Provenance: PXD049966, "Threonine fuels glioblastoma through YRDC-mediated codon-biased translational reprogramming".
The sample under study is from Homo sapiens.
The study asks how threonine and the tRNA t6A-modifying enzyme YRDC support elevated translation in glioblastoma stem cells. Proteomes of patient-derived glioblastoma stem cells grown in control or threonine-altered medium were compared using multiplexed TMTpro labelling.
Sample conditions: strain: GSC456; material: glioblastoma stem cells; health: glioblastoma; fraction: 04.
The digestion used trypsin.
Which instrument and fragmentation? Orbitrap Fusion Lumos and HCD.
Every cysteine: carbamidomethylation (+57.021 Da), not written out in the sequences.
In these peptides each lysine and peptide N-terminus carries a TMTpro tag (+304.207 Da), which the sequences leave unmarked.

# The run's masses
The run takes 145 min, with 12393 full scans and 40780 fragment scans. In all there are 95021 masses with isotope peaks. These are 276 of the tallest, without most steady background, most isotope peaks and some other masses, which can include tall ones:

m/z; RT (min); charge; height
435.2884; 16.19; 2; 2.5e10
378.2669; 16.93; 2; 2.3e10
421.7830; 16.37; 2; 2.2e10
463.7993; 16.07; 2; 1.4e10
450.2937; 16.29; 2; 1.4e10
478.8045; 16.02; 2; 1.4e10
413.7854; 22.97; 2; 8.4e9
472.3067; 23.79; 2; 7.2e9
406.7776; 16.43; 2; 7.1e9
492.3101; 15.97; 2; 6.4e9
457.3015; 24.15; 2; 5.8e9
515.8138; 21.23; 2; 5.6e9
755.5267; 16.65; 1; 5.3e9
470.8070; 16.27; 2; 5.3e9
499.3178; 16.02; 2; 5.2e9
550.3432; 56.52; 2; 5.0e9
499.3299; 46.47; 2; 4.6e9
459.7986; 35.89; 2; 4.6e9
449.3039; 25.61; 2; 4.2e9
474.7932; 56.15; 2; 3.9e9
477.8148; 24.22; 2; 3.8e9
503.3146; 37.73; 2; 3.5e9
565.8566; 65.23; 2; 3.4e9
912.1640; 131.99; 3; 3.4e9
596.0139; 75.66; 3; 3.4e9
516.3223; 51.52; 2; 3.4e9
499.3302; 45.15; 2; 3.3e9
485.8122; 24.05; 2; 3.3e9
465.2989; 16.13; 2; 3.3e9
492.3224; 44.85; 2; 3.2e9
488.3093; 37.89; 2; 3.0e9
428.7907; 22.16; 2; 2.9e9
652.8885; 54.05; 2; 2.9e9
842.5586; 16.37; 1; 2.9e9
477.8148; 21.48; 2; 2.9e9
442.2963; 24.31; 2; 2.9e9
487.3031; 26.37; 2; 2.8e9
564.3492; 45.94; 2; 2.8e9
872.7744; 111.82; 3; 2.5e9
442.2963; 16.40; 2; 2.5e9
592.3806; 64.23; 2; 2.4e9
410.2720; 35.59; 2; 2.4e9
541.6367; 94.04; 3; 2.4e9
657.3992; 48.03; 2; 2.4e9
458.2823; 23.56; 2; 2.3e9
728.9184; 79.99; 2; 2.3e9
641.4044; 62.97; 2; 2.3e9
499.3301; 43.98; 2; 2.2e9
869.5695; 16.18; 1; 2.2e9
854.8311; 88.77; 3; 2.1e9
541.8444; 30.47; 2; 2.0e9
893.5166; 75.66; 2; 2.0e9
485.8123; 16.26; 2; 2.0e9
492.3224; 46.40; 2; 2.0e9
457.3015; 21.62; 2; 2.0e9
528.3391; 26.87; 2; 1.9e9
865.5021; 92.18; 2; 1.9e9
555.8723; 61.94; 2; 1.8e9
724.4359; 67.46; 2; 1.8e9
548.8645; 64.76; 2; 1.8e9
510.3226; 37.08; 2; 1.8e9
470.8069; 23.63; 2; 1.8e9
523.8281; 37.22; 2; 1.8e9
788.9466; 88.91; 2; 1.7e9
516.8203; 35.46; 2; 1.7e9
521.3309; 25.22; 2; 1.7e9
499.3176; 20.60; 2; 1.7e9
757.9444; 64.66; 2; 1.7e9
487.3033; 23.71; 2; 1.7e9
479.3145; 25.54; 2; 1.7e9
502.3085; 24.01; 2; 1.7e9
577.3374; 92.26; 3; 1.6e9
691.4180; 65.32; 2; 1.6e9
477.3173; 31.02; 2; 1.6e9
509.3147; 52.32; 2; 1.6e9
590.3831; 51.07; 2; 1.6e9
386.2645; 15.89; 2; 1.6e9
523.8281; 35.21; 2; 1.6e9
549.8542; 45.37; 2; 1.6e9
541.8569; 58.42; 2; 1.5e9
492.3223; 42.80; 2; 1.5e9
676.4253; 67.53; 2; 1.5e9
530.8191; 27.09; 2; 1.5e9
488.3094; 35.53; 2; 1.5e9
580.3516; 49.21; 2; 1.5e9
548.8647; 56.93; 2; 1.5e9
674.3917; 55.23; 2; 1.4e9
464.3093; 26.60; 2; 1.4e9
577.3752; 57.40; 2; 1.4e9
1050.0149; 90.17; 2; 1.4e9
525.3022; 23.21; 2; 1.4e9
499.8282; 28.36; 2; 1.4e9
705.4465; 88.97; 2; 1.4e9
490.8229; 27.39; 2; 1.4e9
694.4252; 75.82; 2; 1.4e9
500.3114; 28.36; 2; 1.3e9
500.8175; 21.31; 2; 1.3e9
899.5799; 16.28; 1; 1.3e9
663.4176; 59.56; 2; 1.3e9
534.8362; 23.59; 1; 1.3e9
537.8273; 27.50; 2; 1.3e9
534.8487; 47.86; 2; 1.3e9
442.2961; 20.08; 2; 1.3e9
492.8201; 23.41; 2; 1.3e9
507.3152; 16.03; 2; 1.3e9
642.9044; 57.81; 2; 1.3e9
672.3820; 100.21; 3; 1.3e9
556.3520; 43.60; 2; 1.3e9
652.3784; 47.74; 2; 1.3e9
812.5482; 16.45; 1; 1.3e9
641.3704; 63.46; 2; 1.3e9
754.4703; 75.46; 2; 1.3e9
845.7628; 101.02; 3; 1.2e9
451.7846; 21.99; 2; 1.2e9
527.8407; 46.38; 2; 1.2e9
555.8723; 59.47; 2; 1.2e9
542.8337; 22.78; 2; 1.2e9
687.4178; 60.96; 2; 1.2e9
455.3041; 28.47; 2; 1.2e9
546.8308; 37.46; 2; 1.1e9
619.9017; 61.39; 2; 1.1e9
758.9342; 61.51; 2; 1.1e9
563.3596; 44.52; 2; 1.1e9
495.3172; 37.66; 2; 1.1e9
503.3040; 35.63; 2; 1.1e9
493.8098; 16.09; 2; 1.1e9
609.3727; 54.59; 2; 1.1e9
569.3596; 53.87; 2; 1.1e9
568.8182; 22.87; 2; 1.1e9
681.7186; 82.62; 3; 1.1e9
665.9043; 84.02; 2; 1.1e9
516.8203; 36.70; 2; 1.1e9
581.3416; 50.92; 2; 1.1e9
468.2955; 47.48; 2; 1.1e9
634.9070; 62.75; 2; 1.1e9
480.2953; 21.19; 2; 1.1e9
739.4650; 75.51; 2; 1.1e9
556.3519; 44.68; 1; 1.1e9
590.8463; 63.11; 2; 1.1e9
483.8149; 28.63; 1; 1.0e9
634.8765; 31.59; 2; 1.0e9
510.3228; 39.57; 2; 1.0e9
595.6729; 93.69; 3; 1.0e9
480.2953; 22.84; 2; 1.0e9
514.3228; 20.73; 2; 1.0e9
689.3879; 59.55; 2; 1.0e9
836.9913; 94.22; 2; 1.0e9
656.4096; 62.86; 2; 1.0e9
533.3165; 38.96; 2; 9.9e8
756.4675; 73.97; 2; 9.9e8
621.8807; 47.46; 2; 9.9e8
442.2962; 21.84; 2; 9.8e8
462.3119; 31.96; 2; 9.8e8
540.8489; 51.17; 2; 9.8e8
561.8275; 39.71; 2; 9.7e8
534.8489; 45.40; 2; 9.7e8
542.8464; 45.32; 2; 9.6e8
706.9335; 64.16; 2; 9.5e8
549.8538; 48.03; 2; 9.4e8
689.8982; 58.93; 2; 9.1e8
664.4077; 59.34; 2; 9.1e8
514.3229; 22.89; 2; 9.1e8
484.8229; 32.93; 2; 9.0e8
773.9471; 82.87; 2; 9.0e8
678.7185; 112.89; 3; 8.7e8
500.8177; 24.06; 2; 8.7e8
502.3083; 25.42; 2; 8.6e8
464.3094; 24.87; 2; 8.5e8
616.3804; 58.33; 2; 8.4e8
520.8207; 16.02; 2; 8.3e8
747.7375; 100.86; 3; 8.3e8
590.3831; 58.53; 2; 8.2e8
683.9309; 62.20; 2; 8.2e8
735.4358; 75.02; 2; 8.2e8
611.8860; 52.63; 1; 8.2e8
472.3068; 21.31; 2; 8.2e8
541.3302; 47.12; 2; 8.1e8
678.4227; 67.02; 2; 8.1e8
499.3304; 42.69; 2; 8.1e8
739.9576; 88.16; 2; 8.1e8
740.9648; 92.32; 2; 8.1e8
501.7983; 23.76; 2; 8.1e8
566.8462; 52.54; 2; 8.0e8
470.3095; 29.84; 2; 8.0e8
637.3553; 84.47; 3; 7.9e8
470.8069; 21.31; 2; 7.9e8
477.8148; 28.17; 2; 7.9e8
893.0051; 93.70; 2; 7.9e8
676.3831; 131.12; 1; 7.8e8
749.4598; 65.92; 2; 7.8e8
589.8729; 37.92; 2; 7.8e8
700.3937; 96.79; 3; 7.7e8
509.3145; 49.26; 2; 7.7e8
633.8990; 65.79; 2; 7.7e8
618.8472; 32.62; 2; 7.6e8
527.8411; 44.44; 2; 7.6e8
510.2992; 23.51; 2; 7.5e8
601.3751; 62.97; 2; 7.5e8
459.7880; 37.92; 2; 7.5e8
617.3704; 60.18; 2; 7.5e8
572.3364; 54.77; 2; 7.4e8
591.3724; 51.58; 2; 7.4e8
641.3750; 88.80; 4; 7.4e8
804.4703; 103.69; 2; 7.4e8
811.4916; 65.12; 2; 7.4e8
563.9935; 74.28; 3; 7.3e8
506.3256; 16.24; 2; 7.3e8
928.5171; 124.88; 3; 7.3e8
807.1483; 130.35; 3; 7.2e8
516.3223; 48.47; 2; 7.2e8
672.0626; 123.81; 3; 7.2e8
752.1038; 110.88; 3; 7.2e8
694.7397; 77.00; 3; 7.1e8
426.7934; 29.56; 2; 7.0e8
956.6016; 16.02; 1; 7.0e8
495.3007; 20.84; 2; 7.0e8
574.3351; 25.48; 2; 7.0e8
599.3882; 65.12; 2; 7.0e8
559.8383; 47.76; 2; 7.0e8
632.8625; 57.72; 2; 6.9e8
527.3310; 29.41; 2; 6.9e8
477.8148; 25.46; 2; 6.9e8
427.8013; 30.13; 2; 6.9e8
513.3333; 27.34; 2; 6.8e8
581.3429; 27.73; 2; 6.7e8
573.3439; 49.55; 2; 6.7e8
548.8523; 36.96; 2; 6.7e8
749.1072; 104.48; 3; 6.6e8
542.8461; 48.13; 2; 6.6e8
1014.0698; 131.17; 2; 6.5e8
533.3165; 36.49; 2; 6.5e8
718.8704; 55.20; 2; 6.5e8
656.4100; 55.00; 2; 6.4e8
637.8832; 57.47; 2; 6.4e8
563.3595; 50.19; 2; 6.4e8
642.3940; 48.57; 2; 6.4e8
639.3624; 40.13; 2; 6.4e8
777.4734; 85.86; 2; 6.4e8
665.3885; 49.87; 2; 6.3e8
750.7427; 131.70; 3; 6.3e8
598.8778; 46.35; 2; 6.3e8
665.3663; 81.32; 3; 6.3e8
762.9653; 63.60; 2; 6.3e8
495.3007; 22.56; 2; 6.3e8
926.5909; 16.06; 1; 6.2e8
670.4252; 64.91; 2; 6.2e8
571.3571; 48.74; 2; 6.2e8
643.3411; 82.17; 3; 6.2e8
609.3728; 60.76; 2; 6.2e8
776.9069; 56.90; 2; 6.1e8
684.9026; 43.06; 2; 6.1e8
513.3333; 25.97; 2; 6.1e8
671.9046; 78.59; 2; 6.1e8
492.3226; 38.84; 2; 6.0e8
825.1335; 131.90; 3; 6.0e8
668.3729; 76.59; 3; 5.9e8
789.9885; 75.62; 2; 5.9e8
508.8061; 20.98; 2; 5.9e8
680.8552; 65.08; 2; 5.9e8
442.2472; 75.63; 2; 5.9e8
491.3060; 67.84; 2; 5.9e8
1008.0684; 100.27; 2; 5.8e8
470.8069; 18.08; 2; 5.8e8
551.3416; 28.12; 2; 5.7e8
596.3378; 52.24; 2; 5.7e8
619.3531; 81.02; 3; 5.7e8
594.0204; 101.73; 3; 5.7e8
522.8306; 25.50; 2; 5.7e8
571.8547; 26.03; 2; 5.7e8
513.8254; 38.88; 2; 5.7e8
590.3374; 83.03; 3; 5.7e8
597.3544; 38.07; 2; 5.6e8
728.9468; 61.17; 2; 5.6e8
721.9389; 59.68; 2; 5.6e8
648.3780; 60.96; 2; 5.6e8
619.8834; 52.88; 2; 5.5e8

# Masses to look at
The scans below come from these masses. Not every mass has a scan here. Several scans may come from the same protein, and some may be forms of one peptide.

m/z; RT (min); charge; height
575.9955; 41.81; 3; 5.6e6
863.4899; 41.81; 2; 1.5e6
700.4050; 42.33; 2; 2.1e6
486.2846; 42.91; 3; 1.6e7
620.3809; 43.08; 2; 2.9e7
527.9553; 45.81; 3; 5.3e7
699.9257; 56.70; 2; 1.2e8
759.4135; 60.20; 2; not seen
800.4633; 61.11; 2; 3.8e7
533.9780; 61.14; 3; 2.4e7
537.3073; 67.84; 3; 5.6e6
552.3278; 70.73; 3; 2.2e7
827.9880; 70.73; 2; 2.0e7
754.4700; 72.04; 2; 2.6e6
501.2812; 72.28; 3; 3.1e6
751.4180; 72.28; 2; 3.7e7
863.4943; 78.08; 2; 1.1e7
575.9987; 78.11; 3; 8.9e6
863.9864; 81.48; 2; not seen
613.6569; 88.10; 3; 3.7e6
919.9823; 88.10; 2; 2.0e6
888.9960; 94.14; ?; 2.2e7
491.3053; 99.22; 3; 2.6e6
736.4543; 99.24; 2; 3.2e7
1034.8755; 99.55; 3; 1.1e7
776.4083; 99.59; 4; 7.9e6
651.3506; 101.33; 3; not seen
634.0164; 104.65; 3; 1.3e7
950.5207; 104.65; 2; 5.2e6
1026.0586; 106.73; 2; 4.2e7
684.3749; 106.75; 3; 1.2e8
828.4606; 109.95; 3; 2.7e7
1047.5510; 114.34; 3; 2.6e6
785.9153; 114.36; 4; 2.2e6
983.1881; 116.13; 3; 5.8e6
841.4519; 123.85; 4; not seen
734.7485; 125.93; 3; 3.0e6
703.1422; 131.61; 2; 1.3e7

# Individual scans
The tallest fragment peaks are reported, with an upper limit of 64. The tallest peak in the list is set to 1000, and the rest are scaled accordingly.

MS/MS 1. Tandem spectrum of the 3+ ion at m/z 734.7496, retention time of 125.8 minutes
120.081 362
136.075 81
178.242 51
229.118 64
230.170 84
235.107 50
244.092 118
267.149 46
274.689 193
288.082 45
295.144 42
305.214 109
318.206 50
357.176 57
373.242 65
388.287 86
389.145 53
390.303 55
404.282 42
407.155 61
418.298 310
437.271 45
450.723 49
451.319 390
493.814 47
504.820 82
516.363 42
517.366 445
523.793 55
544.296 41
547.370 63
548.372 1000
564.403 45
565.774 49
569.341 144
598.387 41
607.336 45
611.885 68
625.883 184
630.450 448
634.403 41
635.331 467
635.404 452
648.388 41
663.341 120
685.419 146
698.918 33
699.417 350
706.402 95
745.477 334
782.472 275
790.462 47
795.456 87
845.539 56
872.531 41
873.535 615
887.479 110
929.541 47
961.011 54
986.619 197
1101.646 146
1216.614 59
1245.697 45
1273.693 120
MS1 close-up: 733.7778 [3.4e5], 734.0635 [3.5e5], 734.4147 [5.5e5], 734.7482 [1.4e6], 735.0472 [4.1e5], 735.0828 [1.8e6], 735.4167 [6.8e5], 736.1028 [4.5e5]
Ions assigned:
ion	m/z
imm(F)	120.081
int ID	229.118
int FS	235.107
int DQ	244.092
int FF-CO	267.149
y2++	274.689
int DN(+0.98)G	288.082
int FF	295.144
tag ion	305.214
y3++	318.206
int IDQ	357.176
a1	390.303
b1	418.298
y1	451.319
b2	517.366
y2	548.372
b3	630.450
y3	635.404
b4	745.477
y4	782.472
a5	845.539
b5	873.535
y5	929.541
b6	986.619
b7	1101.646
y8	1216.614
a9	1245.697
b9	1273.693
Peptide call: LVIDQIDN(+0.98)GFFSPK
Reliability: very likely, 95%
Alternatives: none
From: Glycogen phosphorylase, liver form (PYGL, P06737)

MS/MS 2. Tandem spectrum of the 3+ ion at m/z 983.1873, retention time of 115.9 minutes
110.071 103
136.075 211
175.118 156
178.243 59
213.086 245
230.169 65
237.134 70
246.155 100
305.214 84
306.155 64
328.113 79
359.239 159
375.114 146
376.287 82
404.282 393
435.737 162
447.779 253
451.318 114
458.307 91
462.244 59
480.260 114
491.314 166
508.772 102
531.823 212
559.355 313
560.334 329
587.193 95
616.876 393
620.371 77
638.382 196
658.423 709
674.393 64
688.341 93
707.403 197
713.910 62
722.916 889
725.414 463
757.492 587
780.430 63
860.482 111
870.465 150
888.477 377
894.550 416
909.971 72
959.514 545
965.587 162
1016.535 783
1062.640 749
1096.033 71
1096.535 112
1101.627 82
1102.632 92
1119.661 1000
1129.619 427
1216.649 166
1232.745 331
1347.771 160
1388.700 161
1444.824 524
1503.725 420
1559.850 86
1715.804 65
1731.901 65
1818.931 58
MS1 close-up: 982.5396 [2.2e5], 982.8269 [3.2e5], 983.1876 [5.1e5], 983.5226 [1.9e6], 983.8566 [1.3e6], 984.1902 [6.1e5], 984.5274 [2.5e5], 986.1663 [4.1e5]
Ions assigned:
ion	m/z
imm(H)	110.071
imm(Y)	136.075
y1	175.118
int DP	213.086
int HV	237.134
y2	246.155
tag ion	305.214
int PAH	306.155
int DDP	328.113
y3	359.239
int SGDD	375.114
a1	376.287
b1	404.282
y8++	447.779
y4	458.307
b2	491.314
y10++	531.823
y5	559.355
y11++	560.334
y12++	616.876
b3-H2O	620.371
b3	638.382
y6	658.423
y13++	674.393
b4-H2O	707.403
y14-H2O++	713.910
y14++	722.916
b4	725.414
y7	757.492
y15++	780.430
a5	860.482
b5-H2O	870.465
b5	888.477
y8	894.550
y18++	909.971
b6	959.514
y9	965.587
b7	1016.535
y10	1062.640
b19++	1096.033
b19++ isotope	1096.535
a8	1101.627
y11-NH3	1102.632
y11	1119.661
b8	1129.619
b9	1216.649
y12	1232.745
y13	1347.771
b11	1388.700
y14	1444.824
b12	1503.725
y15	1559.850
b14	1715.804
y17	1731.901
y18	1818.931
Peptide call: VSFSYAGLSGDDPDLGPAHVVTVIAR
Reliability: near certain, 99%
Alternatives: none
From: Transmembrane protein 43 (TMEM43, Q9BTV4)

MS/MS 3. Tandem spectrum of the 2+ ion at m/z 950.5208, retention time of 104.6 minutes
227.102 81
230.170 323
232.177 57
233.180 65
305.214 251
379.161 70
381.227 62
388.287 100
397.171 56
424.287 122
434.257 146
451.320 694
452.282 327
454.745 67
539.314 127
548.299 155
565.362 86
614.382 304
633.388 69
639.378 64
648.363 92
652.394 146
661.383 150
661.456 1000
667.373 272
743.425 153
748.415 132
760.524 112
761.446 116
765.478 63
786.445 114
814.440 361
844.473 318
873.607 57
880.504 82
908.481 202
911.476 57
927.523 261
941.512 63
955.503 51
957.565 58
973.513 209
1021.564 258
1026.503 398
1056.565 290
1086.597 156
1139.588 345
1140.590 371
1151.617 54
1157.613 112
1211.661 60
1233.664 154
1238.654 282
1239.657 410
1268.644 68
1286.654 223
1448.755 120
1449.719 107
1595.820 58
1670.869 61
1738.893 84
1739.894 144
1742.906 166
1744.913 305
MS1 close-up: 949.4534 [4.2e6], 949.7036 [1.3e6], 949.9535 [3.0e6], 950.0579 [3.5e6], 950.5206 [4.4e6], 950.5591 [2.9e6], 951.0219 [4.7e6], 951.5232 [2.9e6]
Ions assigned:
ion	m/z
tag ion	305.214
a1	424.287
y1	451.320
b1	452.282
b2	539.314
y2	614.382
a3	639.378
b3	667.373
y3	743.425
a4	786.445
b4	814.440
y4	844.473
b5	927.523
precursor-H2O++	941.512
y5-H2O	955.503
y5	973.513
b6	1056.565
y6	1086.597
b7-NH3	1140.590
b7	1157.613
y7	1233.664
b8-H2O	1268.644
b8	1286.654
y9	1448.755
b9	1449.719
Peptide call: FSQFLETEYK
Reliability: near certain, 99%
Alternatives: none
From: Glycogen phosphorylase, liver form (PYGL, P06737)
Probable second peptide in the scan: ENLSYDLVPLK/2 at m/z 950.06, with b2 548.299, b3 661.383, y3 661.456, b4 748.415, y4 760.524, y5 873.607, b5 911.476, b6 1026.503, b7 1139.588, b8 1238.654

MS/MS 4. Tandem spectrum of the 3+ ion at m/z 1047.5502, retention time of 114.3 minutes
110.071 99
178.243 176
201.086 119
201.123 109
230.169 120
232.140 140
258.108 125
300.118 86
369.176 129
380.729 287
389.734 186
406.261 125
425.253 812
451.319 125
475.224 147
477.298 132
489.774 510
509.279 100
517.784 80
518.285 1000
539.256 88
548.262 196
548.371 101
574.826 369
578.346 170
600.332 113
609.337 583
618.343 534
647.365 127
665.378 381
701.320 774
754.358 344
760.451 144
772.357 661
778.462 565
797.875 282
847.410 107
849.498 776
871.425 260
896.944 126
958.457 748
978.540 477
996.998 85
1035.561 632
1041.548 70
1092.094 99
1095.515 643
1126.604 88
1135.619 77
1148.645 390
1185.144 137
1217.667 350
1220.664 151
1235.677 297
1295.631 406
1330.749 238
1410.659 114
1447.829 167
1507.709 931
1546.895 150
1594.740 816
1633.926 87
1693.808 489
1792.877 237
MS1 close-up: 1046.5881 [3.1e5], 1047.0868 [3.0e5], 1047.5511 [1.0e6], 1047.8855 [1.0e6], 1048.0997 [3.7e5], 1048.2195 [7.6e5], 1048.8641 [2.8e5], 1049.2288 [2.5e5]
Ions assigned:
ion	m/z
imm(H)	110.071
int AE	201.086
int SL	201.123
y2	232.140
int AEG	258.108
int SPD	300.118
b1	406.261
y4	475.224
b2	477.298
y10-H2O++	539.256
y10++	548.262
b3	578.346
b4-H2O	647.365
b4	665.378
y6	701.320
y14++	754.358
b5-H2O	760.451
y7	772.357
b5	778.462
y15++	797.875
y16++	847.410
b6	849.498
y8	871.425
y17++	896.944
y9	958.457
b7	978.540
y19++	996.998
b8	1035.561
precursor-H2O+++	1041.548
b19++	1092.094
y10	1095.515
b20-H2O++	1126.604
b20++	1135.619
b9	1148.645
b21++	1185.144
b10-H2O	1217.667
b22++	1220.664
b10	1235.677
y12	1295.631
b11-H2O	1330.749
y13	1410.659
b12	1447.829
y14	1507.709
b13	1546.895
y15	1594.740
b14	1633.926
y16	1693.808
y17	1792.877
Peptide call: TATSLAEGLSLVVSPDSIHSVAPENEGR
Reliability: near certain, 99%
Alternatives: none
From: Transmembrane protein 43 (TMEM43, Q9BTV4)

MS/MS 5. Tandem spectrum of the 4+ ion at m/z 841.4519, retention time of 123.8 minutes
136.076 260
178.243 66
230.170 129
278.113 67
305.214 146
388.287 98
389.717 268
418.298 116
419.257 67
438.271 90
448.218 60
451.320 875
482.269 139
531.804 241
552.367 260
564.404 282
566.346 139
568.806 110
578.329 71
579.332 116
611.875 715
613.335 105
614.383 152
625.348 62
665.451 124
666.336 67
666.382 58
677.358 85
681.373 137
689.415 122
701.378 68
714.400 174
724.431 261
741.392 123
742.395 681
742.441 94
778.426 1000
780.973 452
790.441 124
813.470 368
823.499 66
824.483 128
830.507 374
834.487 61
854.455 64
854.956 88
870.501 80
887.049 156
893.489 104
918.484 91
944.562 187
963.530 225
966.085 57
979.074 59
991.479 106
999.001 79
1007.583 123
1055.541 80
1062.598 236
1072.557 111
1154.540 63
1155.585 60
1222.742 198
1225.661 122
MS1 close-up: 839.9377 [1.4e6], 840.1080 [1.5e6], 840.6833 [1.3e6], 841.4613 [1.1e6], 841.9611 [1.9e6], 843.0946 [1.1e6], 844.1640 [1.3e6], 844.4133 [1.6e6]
Ions assigned:
ion	m/z
tag ion	305.214
b1	419.257
y1	451.320
y2	552.367
y3	665.451
b10++	854.455
b10++ isotope	854.956
b11++	918.484
Peptide call: NPEEDGKDTLQCIAEM(+15.99)LQITK picked at isotope +1
Reliability: very likely, 85%
Alternatives: something else (long shot, 15%)
From: Phosphatidylinositide phosphatase SAC2 (INPP5F, Q9Y2H2)

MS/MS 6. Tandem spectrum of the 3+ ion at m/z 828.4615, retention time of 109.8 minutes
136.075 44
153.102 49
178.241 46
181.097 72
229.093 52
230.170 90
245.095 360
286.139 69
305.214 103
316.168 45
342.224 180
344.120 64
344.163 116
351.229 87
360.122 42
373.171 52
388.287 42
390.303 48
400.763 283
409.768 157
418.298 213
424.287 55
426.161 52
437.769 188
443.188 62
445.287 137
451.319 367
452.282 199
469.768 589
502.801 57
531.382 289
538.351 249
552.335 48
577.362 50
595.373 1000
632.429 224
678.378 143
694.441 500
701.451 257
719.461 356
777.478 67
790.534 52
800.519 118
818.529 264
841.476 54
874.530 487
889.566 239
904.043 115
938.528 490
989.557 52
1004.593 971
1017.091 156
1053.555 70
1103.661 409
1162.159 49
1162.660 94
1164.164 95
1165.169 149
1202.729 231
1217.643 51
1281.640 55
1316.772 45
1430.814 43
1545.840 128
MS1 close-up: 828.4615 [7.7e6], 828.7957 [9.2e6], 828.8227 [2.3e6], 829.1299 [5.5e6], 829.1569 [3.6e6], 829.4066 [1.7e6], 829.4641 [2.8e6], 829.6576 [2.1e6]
Ions assigned:
ion	m/z
int NN	229.093
int PM(+15.99)	245.095
int VAD	286.139
tag ion	305.214
int NND	344.120
int PM(+15.99)V	344.163
int DPM(+15.99)	360.122
int SVAD	373.171
a1	390.303
b1	418.298
y6-CH4SO++	437.769
int VNND	443.188
y1	451.319
y6++	469.768
b2	531.382
y2	538.351
y3-H2O	577.362
y3	595.373
b3	632.429
y4	694.441
b4-H2O	701.451
b4	719.461
y5-CH4SO	777.478
a5	790.534
b5-H2O	800.519
b5	818.529
y5	841.476
y6-CH4SO	874.530
b6	889.566
y6	938.528
y7-CH4SO	989.557
b7	1004.593
y7	1053.555
b8	1103.661
b9	1202.729
y9-CH4SO	1217.643
y9	1281.640
b10	1316.772
b11	1430.814
b12	1545.840
Peptide call: LITSVADVVNNDPM(+15.99)VGSK
Reliability: near certain, 99%
Alternatives: none
From: Glycogen phosphorylase, liver form (PYGL, P06737)

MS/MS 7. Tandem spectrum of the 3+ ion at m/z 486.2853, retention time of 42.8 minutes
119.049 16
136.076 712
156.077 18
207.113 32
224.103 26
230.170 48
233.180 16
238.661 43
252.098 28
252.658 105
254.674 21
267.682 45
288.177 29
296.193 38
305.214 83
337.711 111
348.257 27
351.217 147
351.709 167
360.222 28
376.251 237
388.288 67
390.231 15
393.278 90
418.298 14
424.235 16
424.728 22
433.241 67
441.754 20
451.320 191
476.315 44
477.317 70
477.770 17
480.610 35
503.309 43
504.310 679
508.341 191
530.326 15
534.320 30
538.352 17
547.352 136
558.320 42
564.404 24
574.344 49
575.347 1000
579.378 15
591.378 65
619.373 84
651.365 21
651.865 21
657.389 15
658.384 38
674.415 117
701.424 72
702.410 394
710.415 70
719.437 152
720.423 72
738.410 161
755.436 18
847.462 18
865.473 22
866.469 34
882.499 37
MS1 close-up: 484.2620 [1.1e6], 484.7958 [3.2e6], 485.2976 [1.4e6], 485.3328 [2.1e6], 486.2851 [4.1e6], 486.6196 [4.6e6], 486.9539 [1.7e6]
Ions assigned:
ion	m/z
tag ion	305.214
y5-NH3++	433.241
y5++	441.754
y1	451.320
a2	476.315
precursor-NH3+++	480.610
b2	504.310
a3	547.352
b3-NH3	558.320
b3	575.347
y2	579.378
y3-NH3	619.373
b4-NH3	657.389
b4	674.415
y4-CH4SO	719.437
y5-NH3	865.473
y5	882.499
Peptide call: QAAVM(+15.99)GQK
Reliability: near certain, 98%
Alternatives: none
From: Semenogelin-2 (SEMG2, Q02383) (or a close relative)

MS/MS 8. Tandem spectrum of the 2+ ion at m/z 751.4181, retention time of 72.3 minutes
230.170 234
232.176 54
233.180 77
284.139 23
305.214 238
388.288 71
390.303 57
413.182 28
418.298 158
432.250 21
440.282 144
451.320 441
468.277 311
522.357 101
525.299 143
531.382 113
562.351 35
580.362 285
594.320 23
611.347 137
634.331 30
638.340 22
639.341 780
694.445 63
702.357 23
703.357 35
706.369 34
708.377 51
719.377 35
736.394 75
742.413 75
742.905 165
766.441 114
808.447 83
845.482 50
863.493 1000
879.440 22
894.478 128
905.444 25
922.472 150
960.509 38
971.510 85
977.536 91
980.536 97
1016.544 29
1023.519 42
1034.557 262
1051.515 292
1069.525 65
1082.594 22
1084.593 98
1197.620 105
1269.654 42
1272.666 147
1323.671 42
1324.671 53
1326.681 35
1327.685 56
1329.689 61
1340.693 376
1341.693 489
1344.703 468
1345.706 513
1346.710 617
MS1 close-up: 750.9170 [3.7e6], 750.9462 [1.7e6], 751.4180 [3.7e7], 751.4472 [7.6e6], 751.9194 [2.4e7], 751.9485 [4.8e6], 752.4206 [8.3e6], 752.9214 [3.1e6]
Ions assigned:
ion	m/z
int PW	284.139
tag ion	305.214
int PWE	413.182
y4++	432.250
a1	440.282
y1	451.320
b1	468.277
b2	525.299
y2-H2O	562.351
y2	580.362
a3	611.347
b3	639.341
b4	736.394
precursor-H2O++	742.413
precursor-NH3++	742.905
y3	766.441
y4-H2O	845.482
y4	863.493
a5	894.478
b5-NH3	905.444
b5	922.472
y5-NH3	960.509
y5	977.536
y6-H2O	1016.544
a6	1023.519
y6	1034.557
b6	1051.515
Peptide call: YGNPWEK
Reliability: near certain, 99%
Alternatives: none
From: Glycogen phosphorylase, liver form (PYGL, P06737) (or a close relative)
Probable second peptide in the scan: LLYGNDAK/2 at m/z 751.45, with y2 522.357, b2 531.382, b3 694.445, y5 808.447, y6 971.510, b6 980.536, y7 1084.593

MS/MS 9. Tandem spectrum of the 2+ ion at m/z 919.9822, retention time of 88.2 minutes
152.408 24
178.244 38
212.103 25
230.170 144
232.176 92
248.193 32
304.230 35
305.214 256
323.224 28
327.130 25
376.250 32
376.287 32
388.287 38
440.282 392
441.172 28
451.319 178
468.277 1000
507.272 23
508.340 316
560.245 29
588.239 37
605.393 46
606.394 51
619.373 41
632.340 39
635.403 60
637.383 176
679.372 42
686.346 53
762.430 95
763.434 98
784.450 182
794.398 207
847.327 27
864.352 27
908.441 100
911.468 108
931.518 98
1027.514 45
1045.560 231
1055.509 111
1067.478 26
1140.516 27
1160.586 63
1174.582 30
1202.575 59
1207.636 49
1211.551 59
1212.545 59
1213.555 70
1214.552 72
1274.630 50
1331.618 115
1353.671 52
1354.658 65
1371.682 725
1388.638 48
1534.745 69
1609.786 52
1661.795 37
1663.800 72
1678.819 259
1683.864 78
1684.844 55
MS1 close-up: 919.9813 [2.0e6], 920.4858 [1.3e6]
Ions assigned:
ion	m/z
int PN	212.103
tag ion	305.214
int PND	327.130
a1	440.282
int PNDN	441.172
y1	451.319
b1	468.277
y2	508.340
int PNDNF	588.239
y3-H2O	619.373
y3	637.383
b3	679.372
y9++	686.346
y4	784.450
b4	794.398
b5	908.441
precursor-NH3++	911.468
y5	931.518
a6	1027.514
y6	1045.560
b6	1055.509
y7	1160.586
a7	1174.582
b7	1202.575
y8	1274.630
b8	1331.618
y9-H2O	1353.671
y9-NH3	1354.658
y9	1371.682
b9	1388.638
Peptide call: YPNDNFFEGK
Reliability: near certain, 99%
Alternatives: none
From: Glycogen phosphorylase, liver form (PYGL, P06737) (or a close relative)

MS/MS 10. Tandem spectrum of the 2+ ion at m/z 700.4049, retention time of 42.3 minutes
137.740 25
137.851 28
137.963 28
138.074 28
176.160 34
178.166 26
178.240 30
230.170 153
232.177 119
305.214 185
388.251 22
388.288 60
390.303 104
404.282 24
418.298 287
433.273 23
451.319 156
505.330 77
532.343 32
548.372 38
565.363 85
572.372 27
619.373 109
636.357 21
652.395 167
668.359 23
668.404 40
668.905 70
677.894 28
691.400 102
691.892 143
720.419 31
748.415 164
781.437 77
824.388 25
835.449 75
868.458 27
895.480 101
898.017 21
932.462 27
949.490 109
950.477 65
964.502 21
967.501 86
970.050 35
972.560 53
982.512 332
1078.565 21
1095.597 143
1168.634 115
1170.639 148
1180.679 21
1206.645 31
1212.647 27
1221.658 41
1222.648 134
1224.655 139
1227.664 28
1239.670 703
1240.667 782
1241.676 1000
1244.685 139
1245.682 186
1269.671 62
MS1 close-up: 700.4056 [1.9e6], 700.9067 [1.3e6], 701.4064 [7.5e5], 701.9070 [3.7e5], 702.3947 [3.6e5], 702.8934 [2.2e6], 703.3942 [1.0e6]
Ions assigned:
ion	m/z
tag ion	305.214
a1	390.303
b1	418.298
y1	451.319
b2	505.330
y2	565.363
b3	619.373
y3	652.395
precursor-H2O++	691.400
precursor-NH3++	691.892
a4	720.419
b4	748.415
y4	781.437
b5	835.449
y5	895.480
b6-NH3	932.462
b6	949.490
y6-H2O	964.502
y6	982.512
Peptide call: LSNESNK
Reliability: near certain, 99%
Alternatives: none
From: Glycogen phosphorylase, liver form (PYGL, P06737)

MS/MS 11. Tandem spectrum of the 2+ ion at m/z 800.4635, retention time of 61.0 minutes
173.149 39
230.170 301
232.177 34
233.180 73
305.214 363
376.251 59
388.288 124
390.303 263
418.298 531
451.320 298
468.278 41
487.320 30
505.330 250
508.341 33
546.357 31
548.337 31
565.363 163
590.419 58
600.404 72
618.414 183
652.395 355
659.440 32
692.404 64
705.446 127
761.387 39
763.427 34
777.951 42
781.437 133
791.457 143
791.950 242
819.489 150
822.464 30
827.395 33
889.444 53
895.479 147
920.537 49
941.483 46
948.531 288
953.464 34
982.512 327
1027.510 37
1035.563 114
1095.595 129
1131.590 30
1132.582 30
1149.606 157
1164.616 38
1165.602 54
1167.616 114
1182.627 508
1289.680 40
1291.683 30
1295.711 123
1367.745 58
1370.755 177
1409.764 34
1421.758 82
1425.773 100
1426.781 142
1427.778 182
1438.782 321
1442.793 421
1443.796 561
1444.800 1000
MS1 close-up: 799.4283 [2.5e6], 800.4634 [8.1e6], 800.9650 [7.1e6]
Compared with scan 10, the neutral mass is about 200.12 Da heavier. Recurring here: that scan's b1, b2, y1, y2, y3, y4, y5 and y6. Shifted by that mass: scan 10's b3 to 819.489 (b5 here), b4 to 948.531 (b6 here), b5 to 1035.563 (b7 here), b6 to 1149.606 (b8 here).
Ions assigned:
ion	m/z
tag ion	305.214
a1	390.303
b1	418.298
y1	451.320
b2-H2O	487.320
b2	505.330
y2-NH3	548.337
y2	565.363
a3	590.419
b3-H2O	600.404
b3	618.414
y3	652.395
b4	705.446
y4-H2O	763.427
y4	781.437
precursor-H2O++	791.457
precursor-NH3++	791.950
b5	819.489
y5	895.479
a6	920.537
b6	948.531
y6	982.512
b7	1035.563
y7	1095.595
b8-H2O	1131.590
b8-NH3	1132.582
b8	1149.606
y8-H2O	1164.616
y8-NH3	1165.602
y8	1182.627
Peptide call: ISLSNESNK
Reliability: near certain, 99%
Alternatives: none
From: Glycogen phosphorylase, liver form (PYGL, P06737)

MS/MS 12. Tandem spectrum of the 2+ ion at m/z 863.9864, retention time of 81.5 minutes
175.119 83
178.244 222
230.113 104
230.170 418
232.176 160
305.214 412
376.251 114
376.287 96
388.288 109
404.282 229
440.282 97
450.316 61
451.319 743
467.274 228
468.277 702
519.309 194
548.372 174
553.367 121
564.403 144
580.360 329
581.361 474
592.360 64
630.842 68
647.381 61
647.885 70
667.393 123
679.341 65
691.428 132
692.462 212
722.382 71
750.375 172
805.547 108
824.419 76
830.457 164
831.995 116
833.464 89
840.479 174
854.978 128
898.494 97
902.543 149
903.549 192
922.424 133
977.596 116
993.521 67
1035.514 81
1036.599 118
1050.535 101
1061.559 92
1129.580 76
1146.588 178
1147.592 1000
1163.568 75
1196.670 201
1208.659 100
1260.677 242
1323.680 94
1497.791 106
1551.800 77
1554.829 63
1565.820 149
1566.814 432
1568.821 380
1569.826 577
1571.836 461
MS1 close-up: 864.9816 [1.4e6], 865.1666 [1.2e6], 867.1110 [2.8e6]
Ions assigned:
ion	m/z
tag ion	305.214
a1	376.287
b1	404.282
y1	451.319
b2	519.309
y2	564.403
b3	679.341
y4	692.462
a4	722.382
b4	750.375
y5	805.547
precursor-H2O++	854.978
b6	922.424
y7	977.596
b7	1035.514
b9	1163.568
y9	1208.659
y10	1323.680
Peptide call: VDCAN(+0.98)GIGALK
Reliability: very likely, 90%
Alternatives: none
From: Phosphoacetylglucosamine mutase (PGM3, O95394)

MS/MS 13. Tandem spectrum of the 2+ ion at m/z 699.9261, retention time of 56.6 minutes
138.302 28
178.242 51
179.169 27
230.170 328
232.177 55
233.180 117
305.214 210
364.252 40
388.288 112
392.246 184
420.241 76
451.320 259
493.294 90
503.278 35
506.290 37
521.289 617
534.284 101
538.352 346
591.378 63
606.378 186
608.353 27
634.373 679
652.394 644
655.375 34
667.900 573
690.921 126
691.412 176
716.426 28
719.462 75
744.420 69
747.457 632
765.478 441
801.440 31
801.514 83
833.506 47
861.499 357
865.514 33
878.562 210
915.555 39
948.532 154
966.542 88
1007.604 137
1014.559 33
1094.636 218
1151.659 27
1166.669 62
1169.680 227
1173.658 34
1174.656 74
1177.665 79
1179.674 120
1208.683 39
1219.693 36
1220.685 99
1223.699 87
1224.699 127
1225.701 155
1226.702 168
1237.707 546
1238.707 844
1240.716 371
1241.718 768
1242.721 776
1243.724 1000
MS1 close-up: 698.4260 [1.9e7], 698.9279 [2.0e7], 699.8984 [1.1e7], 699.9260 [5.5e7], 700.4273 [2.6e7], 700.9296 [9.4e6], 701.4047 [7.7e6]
Ions assigned:
ion	m/z
tag ion	305.214
a1	364.252
b1	392.246
y1	451.320
a2	493.294
b2-H2O	503.278
b2	521.289
y2	538.352
a3	606.378
b3	634.373
y3	652.394
precursor-H2O++	690.921
precursor-NH3++	691.412
a4	719.462
b4	747.457
y4	765.478
a5	833.506
b5	861.499
y5	878.562
b6	948.532
y6	1007.604
Peptide call: SEIINSK
Reliability: near certain, 99%
Alternatives: none
From: Transmembrane protein 43 (TMEM43, Q9BTV4)

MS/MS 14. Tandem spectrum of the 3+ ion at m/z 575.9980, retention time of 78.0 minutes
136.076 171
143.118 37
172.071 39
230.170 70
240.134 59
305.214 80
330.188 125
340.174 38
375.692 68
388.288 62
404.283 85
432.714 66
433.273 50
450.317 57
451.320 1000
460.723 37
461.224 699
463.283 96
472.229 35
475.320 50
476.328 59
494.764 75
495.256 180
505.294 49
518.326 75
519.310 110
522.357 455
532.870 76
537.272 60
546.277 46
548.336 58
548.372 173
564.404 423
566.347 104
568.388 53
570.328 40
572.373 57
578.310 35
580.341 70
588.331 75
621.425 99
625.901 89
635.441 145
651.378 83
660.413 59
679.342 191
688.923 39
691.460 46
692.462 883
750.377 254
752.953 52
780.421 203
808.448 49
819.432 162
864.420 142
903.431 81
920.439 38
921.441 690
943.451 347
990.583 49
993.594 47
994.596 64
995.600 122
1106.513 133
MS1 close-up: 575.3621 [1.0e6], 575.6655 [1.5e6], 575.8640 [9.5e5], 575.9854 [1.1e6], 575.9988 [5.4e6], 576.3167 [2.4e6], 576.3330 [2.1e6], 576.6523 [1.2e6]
Against scan 12, the neutral mass is about 0.99 Da lighter. The peaks in common include scan 12's b1, b2, b3, b4, y1, y2 and y4. Moved by the same mass: scan 12's b6 to 921.441.
Ions assigned:
ion	m/z
int NG	172.071
tag ion	305.214
b1	404.283
y1	451.320
b2	519.310
y2	564.404
precursor-NH3+++	570.328
y3	635.441
b3	679.342
y4	692.462
b4	750.377
b5	864.420
b6-H2O	903.431
b6	921.441
Peptide call: VDCANGIGALK
Reliability: near certain, 99%
Alternatives: none
From: Phosphoacetylglucosamine mutase (PGM3, O95394)

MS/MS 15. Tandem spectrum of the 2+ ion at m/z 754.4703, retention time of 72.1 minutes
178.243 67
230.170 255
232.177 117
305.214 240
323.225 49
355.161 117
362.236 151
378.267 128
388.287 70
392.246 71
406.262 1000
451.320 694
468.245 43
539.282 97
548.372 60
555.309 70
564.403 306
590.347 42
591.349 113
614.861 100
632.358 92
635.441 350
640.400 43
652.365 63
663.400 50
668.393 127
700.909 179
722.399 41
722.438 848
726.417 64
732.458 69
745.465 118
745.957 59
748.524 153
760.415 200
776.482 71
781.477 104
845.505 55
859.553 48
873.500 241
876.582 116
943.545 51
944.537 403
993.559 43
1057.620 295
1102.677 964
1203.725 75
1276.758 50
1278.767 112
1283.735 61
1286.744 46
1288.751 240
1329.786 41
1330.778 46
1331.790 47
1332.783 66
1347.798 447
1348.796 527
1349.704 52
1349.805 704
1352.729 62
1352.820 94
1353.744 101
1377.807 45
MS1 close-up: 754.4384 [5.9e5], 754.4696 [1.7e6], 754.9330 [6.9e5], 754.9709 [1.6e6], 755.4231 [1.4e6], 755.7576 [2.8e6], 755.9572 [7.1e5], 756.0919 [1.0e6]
Ions assigned:
ion	m/z
tag ion	305.214
int PEQ	355.161
a1	378.267
b1	406.262
y1	451.320
int PEQL	468.245
int PEQLA	539.282
y2	564.403
b3	632.358
y3	635.441
int PEQLAI	652.365
precursor-H2O++	745.465
precursor-NH3++	745.957
y4	748.524
b4	760.415
a5	845.505
y5-NH3	859.553
b5	873.500
y5	876.582
b6	944.537
b7	1057.620
y7	1102.677
Peptide call: TPEQLAIK
Reliability: near certain, 99%
Alternatives: none
From: 26S proteasome non-ATPase regulatory subunit 14 (PSMD14, O00487)

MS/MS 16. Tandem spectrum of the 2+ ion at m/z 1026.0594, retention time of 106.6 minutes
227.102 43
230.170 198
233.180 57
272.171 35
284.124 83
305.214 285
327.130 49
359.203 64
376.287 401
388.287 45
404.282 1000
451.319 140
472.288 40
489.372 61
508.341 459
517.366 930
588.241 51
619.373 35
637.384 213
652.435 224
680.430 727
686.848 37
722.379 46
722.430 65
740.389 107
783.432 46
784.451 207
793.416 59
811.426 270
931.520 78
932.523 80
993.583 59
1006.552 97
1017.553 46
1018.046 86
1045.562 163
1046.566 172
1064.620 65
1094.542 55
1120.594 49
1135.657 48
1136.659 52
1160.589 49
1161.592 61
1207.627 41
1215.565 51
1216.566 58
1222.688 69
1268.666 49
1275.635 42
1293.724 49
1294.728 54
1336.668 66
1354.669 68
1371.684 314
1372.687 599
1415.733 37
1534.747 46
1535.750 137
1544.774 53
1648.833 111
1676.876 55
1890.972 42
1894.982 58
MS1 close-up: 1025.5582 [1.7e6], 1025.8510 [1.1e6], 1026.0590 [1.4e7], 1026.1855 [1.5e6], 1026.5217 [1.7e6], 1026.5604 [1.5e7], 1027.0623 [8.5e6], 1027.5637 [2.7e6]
Compared with scan 9, this peptide measures about 212.15 Da heavier. The peaks in common include scan 9's y1, y2, y3, y4, y5, y6, y7 and y9. Shifted by that mass: that scan's b1 to 680.430 (b3 here), b4 to 1006.552 (b6 here), b5 to 1120.594 (b7 here).
Ions assigned:
ion	m/z
tag ion	305.214
int PND	327.130
a1	376.287
b1	404.282
y1	451.319
a2	489.372
y2	508.341
b2	517.366
int PNDNF	588.241
y3-H2O	619.373
y3	637.384
a3	652.435
b3	680.430
y4	784.451
y5	931.520
y5 isotope	932.523
b6	1006.552
precursor-NH3++	1017.553
y6	1045.562
y6 isotope	1046.566
b7	1120.594
y7	1160.589
y7 isotope	1161.592
y9-NH3	1354.669
y9	1371.684
y10	1534.747
Peptide call: VLYPNDNFFEGK
Reliability: near certain, 99%
Alternatives: none
From: Glycogen phosphorylase, liver form (PYGL, P06737) (or a close relative)

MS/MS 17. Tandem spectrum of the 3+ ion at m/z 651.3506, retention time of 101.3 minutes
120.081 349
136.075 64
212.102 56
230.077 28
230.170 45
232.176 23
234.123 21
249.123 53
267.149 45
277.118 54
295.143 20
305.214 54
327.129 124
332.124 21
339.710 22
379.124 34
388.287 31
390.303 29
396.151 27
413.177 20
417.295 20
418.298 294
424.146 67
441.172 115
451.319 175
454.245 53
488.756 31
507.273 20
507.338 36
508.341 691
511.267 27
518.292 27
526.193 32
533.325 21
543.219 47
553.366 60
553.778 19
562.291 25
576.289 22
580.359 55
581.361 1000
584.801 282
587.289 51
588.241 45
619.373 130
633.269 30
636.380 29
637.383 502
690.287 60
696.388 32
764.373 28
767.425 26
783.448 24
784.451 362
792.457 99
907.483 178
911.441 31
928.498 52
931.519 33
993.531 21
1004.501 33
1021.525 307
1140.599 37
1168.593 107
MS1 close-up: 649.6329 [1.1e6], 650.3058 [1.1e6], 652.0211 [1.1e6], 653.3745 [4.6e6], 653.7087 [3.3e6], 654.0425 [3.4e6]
Compared with scan 16, the neutral mass is about 99.07 Da lighter. Shared peaks include that scan's y1, y2, y3, y4 and y5. Moved by the same mass: scan 16's b2 to 418.298 (b1 here), b3 to 581.361 (b2 here), b6 to 907.483 (b5 here), b7 to 1021.525 (b6 here).
Ions assigned:
ion	m/z
imm(F)	120.081
imm(Y)	136.075
int PN	212.102
int ND	230.077
int FE-CO	249.123
int FF-CO	267.149
int FE	277.118
int FF	295.143
tag ion	305.214
int PND	327.129
a1	390.303
b1	418.298
int PNDN	441.172
y1	451.319
y2	508.341
a2	553.366
b2	581.361
int PNDNF	588.241
y3-H2O	619.373
y3	637.383
y4-NH3	767.425
y4	784.451
b4	792.457
b5	907.483
y5	931.519
a6	993.531
b6-NH3	1004.501
b6	1021.525
a7	1140.599
b7	1168.593
Peptide call: LYPNDNFFEGK
Reliability: near certain, 99%
Alternatives: none
From: Glycogen phosphorylase, liver form (PYGL, P06737) (or a close relative)

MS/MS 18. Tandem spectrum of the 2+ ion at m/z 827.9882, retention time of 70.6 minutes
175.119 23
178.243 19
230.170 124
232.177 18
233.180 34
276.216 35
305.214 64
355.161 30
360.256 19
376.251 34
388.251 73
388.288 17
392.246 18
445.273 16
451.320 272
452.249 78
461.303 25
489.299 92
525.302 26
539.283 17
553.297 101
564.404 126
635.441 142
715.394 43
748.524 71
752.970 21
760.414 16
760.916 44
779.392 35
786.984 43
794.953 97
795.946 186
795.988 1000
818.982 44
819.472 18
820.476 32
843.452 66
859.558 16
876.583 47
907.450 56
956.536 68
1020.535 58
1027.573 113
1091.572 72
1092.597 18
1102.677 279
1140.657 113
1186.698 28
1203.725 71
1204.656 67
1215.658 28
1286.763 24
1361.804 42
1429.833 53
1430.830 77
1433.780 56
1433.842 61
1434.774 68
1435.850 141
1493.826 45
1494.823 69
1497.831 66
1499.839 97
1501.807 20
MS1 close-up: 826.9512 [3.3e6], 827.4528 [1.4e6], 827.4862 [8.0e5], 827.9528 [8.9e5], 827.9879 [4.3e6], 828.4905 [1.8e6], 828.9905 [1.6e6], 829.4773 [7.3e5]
Compared with scan 15, the neutral mass is about 147.04 Da heavier. Shared peaks include that scan's y1, y2, y3, y4, y5 and y7. Shifted by that mass: that scan's b1 to 553.297 (b2 here), b3 to 779.392 (b4 here), b4 to 907.450 (b5 here), b5 to 1020.535 (b6 here), b6 to 1091.572 (b7 here).
Ions assigned:
ion	m/z
tag ion	305.214
int PEQ	355.161
y1	451.320
b1	452.249
b2-CH4SO	489.299
a2	525.302
int PEQLA	539.283
b2	553.297
y2	564.404
y3	635.441
b4-CH4SO	715.394
y4	748.524
b4	779.392
precursor-CH4SO++	795.988
precursor-H2O++	818.982
precursor-NH3++	819.472
b5-CH4SO	843.452
y5-NH3	859.558
y5	876.583
b5	907.450
b6-CH4SO	956.536
b6	1020.535
b7-CH4SO	1027.573
b7	1091.572
y7	1102.677
b8-CH4SO	1140.657
y8-NH3	1186.698
y8	1203.725
b8	1204.656
Peptide call: M(+15.99)TPEQLAIK
Reliability: near certain, 99%
Alternatives: none
From: 26S proteasome non-ATPase regulatory subunit 14 (PSMD14, O00487)

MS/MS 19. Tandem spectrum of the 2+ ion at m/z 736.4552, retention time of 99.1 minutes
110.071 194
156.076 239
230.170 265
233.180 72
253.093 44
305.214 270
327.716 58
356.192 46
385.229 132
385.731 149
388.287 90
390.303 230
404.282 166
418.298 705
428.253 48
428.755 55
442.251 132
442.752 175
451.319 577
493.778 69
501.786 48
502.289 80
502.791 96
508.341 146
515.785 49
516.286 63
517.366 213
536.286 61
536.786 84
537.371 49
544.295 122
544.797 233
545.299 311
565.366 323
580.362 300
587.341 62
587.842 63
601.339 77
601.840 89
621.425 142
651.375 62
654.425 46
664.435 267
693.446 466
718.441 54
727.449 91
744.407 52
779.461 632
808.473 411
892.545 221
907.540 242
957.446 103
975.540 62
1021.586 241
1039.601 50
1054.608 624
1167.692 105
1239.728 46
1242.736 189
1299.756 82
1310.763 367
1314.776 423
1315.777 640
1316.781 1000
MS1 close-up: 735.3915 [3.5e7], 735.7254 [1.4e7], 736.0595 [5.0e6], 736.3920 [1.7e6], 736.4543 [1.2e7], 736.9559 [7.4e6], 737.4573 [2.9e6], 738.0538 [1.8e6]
Ions assigned:
ion	m/z
tag ion	305.214
a1	390.303
b1	418.298
y1	451.319
a2	537.371
b2	565.366
y2	580.362
b3	664.435
y3	693.446
precursor-H2O++	727.449
b4	779.461
y4	808.473
b5	892.545
y5	907.540
b6	1021.586
y6	1054.608
Peptide call: IFVDIEK
Reliability: near certain, 99%
Alternatives: none
From: Glycogen phosphorylase, liver form (PYGL, P06737)

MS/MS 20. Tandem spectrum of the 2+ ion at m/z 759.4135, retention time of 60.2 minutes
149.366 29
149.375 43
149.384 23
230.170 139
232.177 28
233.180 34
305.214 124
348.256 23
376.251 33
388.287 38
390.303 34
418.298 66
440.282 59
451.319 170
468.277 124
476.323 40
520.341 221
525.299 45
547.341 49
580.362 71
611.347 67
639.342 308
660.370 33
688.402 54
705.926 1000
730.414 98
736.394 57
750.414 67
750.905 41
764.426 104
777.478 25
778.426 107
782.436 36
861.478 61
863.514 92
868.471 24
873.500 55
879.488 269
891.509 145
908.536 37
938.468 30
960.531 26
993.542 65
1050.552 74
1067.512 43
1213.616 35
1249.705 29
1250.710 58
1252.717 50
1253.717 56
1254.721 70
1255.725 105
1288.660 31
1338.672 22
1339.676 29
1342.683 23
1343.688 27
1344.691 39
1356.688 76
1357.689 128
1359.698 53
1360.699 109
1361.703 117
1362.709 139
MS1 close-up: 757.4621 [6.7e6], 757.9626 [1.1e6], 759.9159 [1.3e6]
Compared with scan 8, this peptide measures about 15.99 Da heavier. Recurring here: that scan's b1, b2, b3, b4, y1 and y2. Moved by the same mass: that scan's b5 to 938.468, b6 to 1067.512, y3 to 782.436, y4 to 879.488, y6 to 1050.552.
Ions assigned:
ion	m/z
tag ion	305.214
a1	440.282
y1	451.319
b1	468.277
b2	525.299
y2	580.362
a3	611.347
b3	639.342
b4	736.394
precursor-H2O++	750.414
precursor-NH3++	750.905
y3-H2O	764.426
y3	782.436
y4-H2O	861.478
y4	879.488
b5	938.468
y6	1050.552
b6	1067.512
Peptide call: YGNPW(+15.99)EK
Reliability: very likely, 90%
Alternatives: none
From: Glycogen phosphorylase, liver form (PYGL, P06737) (or a close relative)

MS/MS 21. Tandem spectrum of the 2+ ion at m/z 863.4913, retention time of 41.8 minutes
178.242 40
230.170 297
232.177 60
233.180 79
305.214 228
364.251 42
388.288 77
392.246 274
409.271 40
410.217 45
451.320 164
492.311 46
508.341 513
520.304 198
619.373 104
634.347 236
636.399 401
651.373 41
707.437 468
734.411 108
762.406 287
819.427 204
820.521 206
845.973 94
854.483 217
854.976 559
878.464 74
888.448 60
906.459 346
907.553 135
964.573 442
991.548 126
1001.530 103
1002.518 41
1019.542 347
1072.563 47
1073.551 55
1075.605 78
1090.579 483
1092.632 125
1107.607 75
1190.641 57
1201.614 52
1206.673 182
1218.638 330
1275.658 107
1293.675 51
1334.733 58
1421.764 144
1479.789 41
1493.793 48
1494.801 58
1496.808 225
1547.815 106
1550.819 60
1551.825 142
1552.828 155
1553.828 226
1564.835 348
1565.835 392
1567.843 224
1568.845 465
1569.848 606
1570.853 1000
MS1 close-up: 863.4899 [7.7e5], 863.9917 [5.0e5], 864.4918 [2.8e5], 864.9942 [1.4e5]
Ions assigned:
ion	m/z
tag ion	305.214
a1	364.251
b1	392.246
y1	451.320
a2	492.311
y2	508.341
b2	520.304
y3-NH3	619.373
b3	634.347
y3	636.399
y4	707.437
a4	734.411
b4	762.406
b5	819.427
y5	820.521
precursor-H2O++	854.483
precursor-NH3++	854.976
a6	878.464
b6-H2O	888.448
b6	906.459
y6	907.553
y7	964.573
a7	991.548
b7-H2O	1001.530
b7-NH3	1002.518
b7	1019.542
b8-H2O	1072.563
b8-NH3	1073.551
y8-NH3	1075.605
b8	1090.579
y8	1092.632
a9	1190.641
b9-NH3	1201.614
y9	1206.673
b9	1218.638
b10	1275.658
y10	1334.733
Peptide call: SQNQGSLAQGK
Reliability: near certain, 99%
Alternatives: none
From: Phosphatidylinositide phosphatase SAC2 (INPP5F, Q9Y2H2)

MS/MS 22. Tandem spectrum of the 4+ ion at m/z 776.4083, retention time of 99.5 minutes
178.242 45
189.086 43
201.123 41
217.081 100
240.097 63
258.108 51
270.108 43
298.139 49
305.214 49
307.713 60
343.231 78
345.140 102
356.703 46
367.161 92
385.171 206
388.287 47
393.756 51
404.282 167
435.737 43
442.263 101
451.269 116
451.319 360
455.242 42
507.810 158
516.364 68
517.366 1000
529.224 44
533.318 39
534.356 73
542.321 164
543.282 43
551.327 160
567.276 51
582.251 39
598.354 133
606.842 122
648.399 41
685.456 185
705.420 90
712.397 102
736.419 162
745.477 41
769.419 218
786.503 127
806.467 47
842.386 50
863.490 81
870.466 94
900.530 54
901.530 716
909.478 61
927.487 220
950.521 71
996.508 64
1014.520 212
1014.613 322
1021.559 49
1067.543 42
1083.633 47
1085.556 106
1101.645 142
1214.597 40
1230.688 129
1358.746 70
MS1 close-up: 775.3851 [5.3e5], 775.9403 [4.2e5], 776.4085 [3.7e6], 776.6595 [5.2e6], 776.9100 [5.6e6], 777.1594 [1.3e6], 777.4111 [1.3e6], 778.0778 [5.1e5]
Ions assigned:
ion	m/z
int ST	189.086
int LS	201.123
int TD	217.081
int EQ-H2O	240.097
int EQ	258.108
tag ion	305.214
int SEQ	345.140
y3++	356.703
int PATD	385.171
b1	404.282
y5++	435.737
y1	451.319
y6-H2O++	455.242
b2	517.366
y2-CH4SO	534.356
y8++	543.282
y2	598.354
y3-CH4SO	648.399
b4	685.456
y4-CH4SO	705.420
y3	712.397
y4	769.419
b5	786.503
y5-CH4SO	806.467
y6-CH4SO	863.490
y5	870.466
b6	901.530
y6-H2O	909.478
y6	927.487
y7-CH4SO	950.521
y7-H2O	996.508
y7	1014.520
b7	1014.613
y8-CH4SO	1021.559
y8-H2O	1067.543
b8-H2O	1083.633
y8	1085.556
b8	1101.645
y9	1214.597
b9	1230.688
b10	1358.746
Peptide call: VIPATDLSEQISTAGTEASGTGNM(+15.99)K
Reliability: near certain, 99%
Alternatives: none
From: Glycogen phosphorylase, liver form (PYGL, P06737)

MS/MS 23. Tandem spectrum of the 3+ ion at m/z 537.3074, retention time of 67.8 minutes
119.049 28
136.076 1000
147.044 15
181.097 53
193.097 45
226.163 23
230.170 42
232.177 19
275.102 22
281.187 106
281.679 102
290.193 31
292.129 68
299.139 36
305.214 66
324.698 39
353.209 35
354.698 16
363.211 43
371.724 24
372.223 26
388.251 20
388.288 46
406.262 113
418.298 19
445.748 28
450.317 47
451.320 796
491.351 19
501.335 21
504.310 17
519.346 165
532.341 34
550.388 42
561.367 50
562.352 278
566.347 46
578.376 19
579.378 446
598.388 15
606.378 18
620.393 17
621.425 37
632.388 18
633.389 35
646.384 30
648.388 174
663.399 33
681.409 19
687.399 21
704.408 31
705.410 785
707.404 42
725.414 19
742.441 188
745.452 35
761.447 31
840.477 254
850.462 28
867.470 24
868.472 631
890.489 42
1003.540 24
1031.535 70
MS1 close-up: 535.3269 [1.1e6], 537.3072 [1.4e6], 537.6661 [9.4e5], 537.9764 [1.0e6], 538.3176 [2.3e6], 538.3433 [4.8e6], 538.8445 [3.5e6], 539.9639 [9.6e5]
Ions assigned:
ion	m/z
imm(Y)	136.076
y1++	226.163
y2-NH3++	281.679
y2++	290.193
int YQ	292.129
tag ion	305.214
y3-NH3++	363.211
y3++	371.724
b1	406.262
y1	451.320
a2	491.351
b2-H2O	501.335
b2	519.346
y2-H2O	561.367
y2-NH3	562.352
y2	579.378
a3	620.393
b3	648.388
b4-H2O	687.399
b4	705.410
y3-NH3	725.414
y3	742.441
a5	840.477
b5-H2O	850.462
b5	868.472
a6	1003.540
b6	1031.535
Peptide call: TIEGYYQK
Reliability: near certain, 99%
Alternatives: none
From: Phosphoacetylglucosamine mutase (PGM3, O95394)

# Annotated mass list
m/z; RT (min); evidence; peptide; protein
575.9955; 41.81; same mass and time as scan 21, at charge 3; SQNQGSLAQGK; INPP5F
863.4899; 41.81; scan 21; SQNQGSLAQGK; INPP5F
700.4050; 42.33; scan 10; LSNESNK; PYGL
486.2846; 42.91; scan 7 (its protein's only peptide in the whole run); QAAVM(+15.99)GQK; SEMG2 (or a close relative) (rests on one peptide)
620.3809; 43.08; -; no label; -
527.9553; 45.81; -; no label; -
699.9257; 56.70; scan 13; SEIINSK; TMEM43
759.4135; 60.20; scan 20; YGNPW(+15.99)EK; PYGL (or a close relative)
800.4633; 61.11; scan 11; ISLSNESNK; PYGL
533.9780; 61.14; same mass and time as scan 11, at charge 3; ISLSNESNK; PYGL
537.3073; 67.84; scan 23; TIEGYYQK; PGM3
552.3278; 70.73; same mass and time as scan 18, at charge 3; M(+15.99)TPEQLAIK; PSMD14
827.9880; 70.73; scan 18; M(+15.99)TPEQLAIK; PSMD14
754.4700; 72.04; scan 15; TPEQLAIK; PSMD14
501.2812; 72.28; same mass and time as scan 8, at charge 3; YGNPWEK; PYGL (or a close relative)
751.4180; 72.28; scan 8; YGNPWEK; PYGL (or a close relative)
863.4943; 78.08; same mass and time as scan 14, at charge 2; VDCANGIGALK; PGM3
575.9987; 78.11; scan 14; VDCANGIGALK; PGM3
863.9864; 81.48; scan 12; VDCAN(+0.98)GIGALK; PGM3
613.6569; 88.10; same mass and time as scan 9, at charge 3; YPNDNFFEGK; PYGL (or a close relative)
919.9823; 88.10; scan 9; YPNDNFFEGK; PYGL (or a close relative)
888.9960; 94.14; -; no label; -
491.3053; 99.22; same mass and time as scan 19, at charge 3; IFVDIEK; PYGL
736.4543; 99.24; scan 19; IFVDIEK; PYGL
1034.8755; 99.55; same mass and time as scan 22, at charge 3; VIPATDLSEQISTAGTEASGTGNM(+15.99)K; PYGL
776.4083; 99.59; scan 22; VIPATDLSEQISTAGTEASGTGNM(+15.99)K; PYGL
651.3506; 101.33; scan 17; LYPNDNFFEGK; PYGL (or a close relative)
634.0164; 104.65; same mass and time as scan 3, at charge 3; FSQFLETEYK; PYGL
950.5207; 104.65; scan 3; FSQFLETEYK; PYGL
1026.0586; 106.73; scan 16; VLYPNDNFFEGK; PYGL (or a close relative)
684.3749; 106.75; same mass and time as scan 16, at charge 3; VLYPNDNFFEGK; PYGL (or a close relative)
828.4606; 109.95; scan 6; LITSVADVVNNDPM(+15.99)VGSK; PYGL
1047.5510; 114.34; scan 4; TATSLAEGLSLVVSPDSIHSVAPENEGR; TMEM43
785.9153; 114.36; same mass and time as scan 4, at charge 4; TATSLAEGLSLVVSPDSIHSVAPENEGR; TMEM43
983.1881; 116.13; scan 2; VSFSYAGLSGDDPDLGPAHVVTVIAR; TMEM43
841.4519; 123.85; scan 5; NPEEDGKDTLQCIAEM(+15.99)LQITK picked at isotope +1; INPP5F
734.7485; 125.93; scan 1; LVIDQIDN(+0.98)GFFSPK; PYGL
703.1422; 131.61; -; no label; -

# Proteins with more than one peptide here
- Scans 1, 3, 6, 8, 9, 10, 11, 16, 17, 19, 20 and 22: 11 peptides of Glycogen phosphorylase, liver form (PYGL, P06737). These scans cover residues 186-192, 279-290, 353-359, 546-555, 623-640, 657-681, 741-754 and 835-843 of its 847 residues. 4 of the peptides could also come from a close relative.
- Scans 2, 4 and 13: 3 peptides of Transmembrane protein 43 (TMEM43, Q9BTV4). These scans cover residues 60-87, 153-159 and 241-266 of its 400 residues.
- Scans 5 and 21: 2 peptides of Phosphatidylinositide phosphatase SAC2 (INPP5F, Q9Y2H2). These scans cover residues 714-734 and 764-774 of its 1132 residues.
- Scans 12, 14 and 23: 2 peptides of Phosphoacetylglucosamine mutase (PGM3, O95394). These scans cover residues 179-186 and 210-220 of its 542 residues.
- Scans 15 and 18: 2 peptides of 26S proteasome non-ATPase regulatory subunit 14 (PSMD14, O00487). These scans cover residues 265-273 of its 310 residues.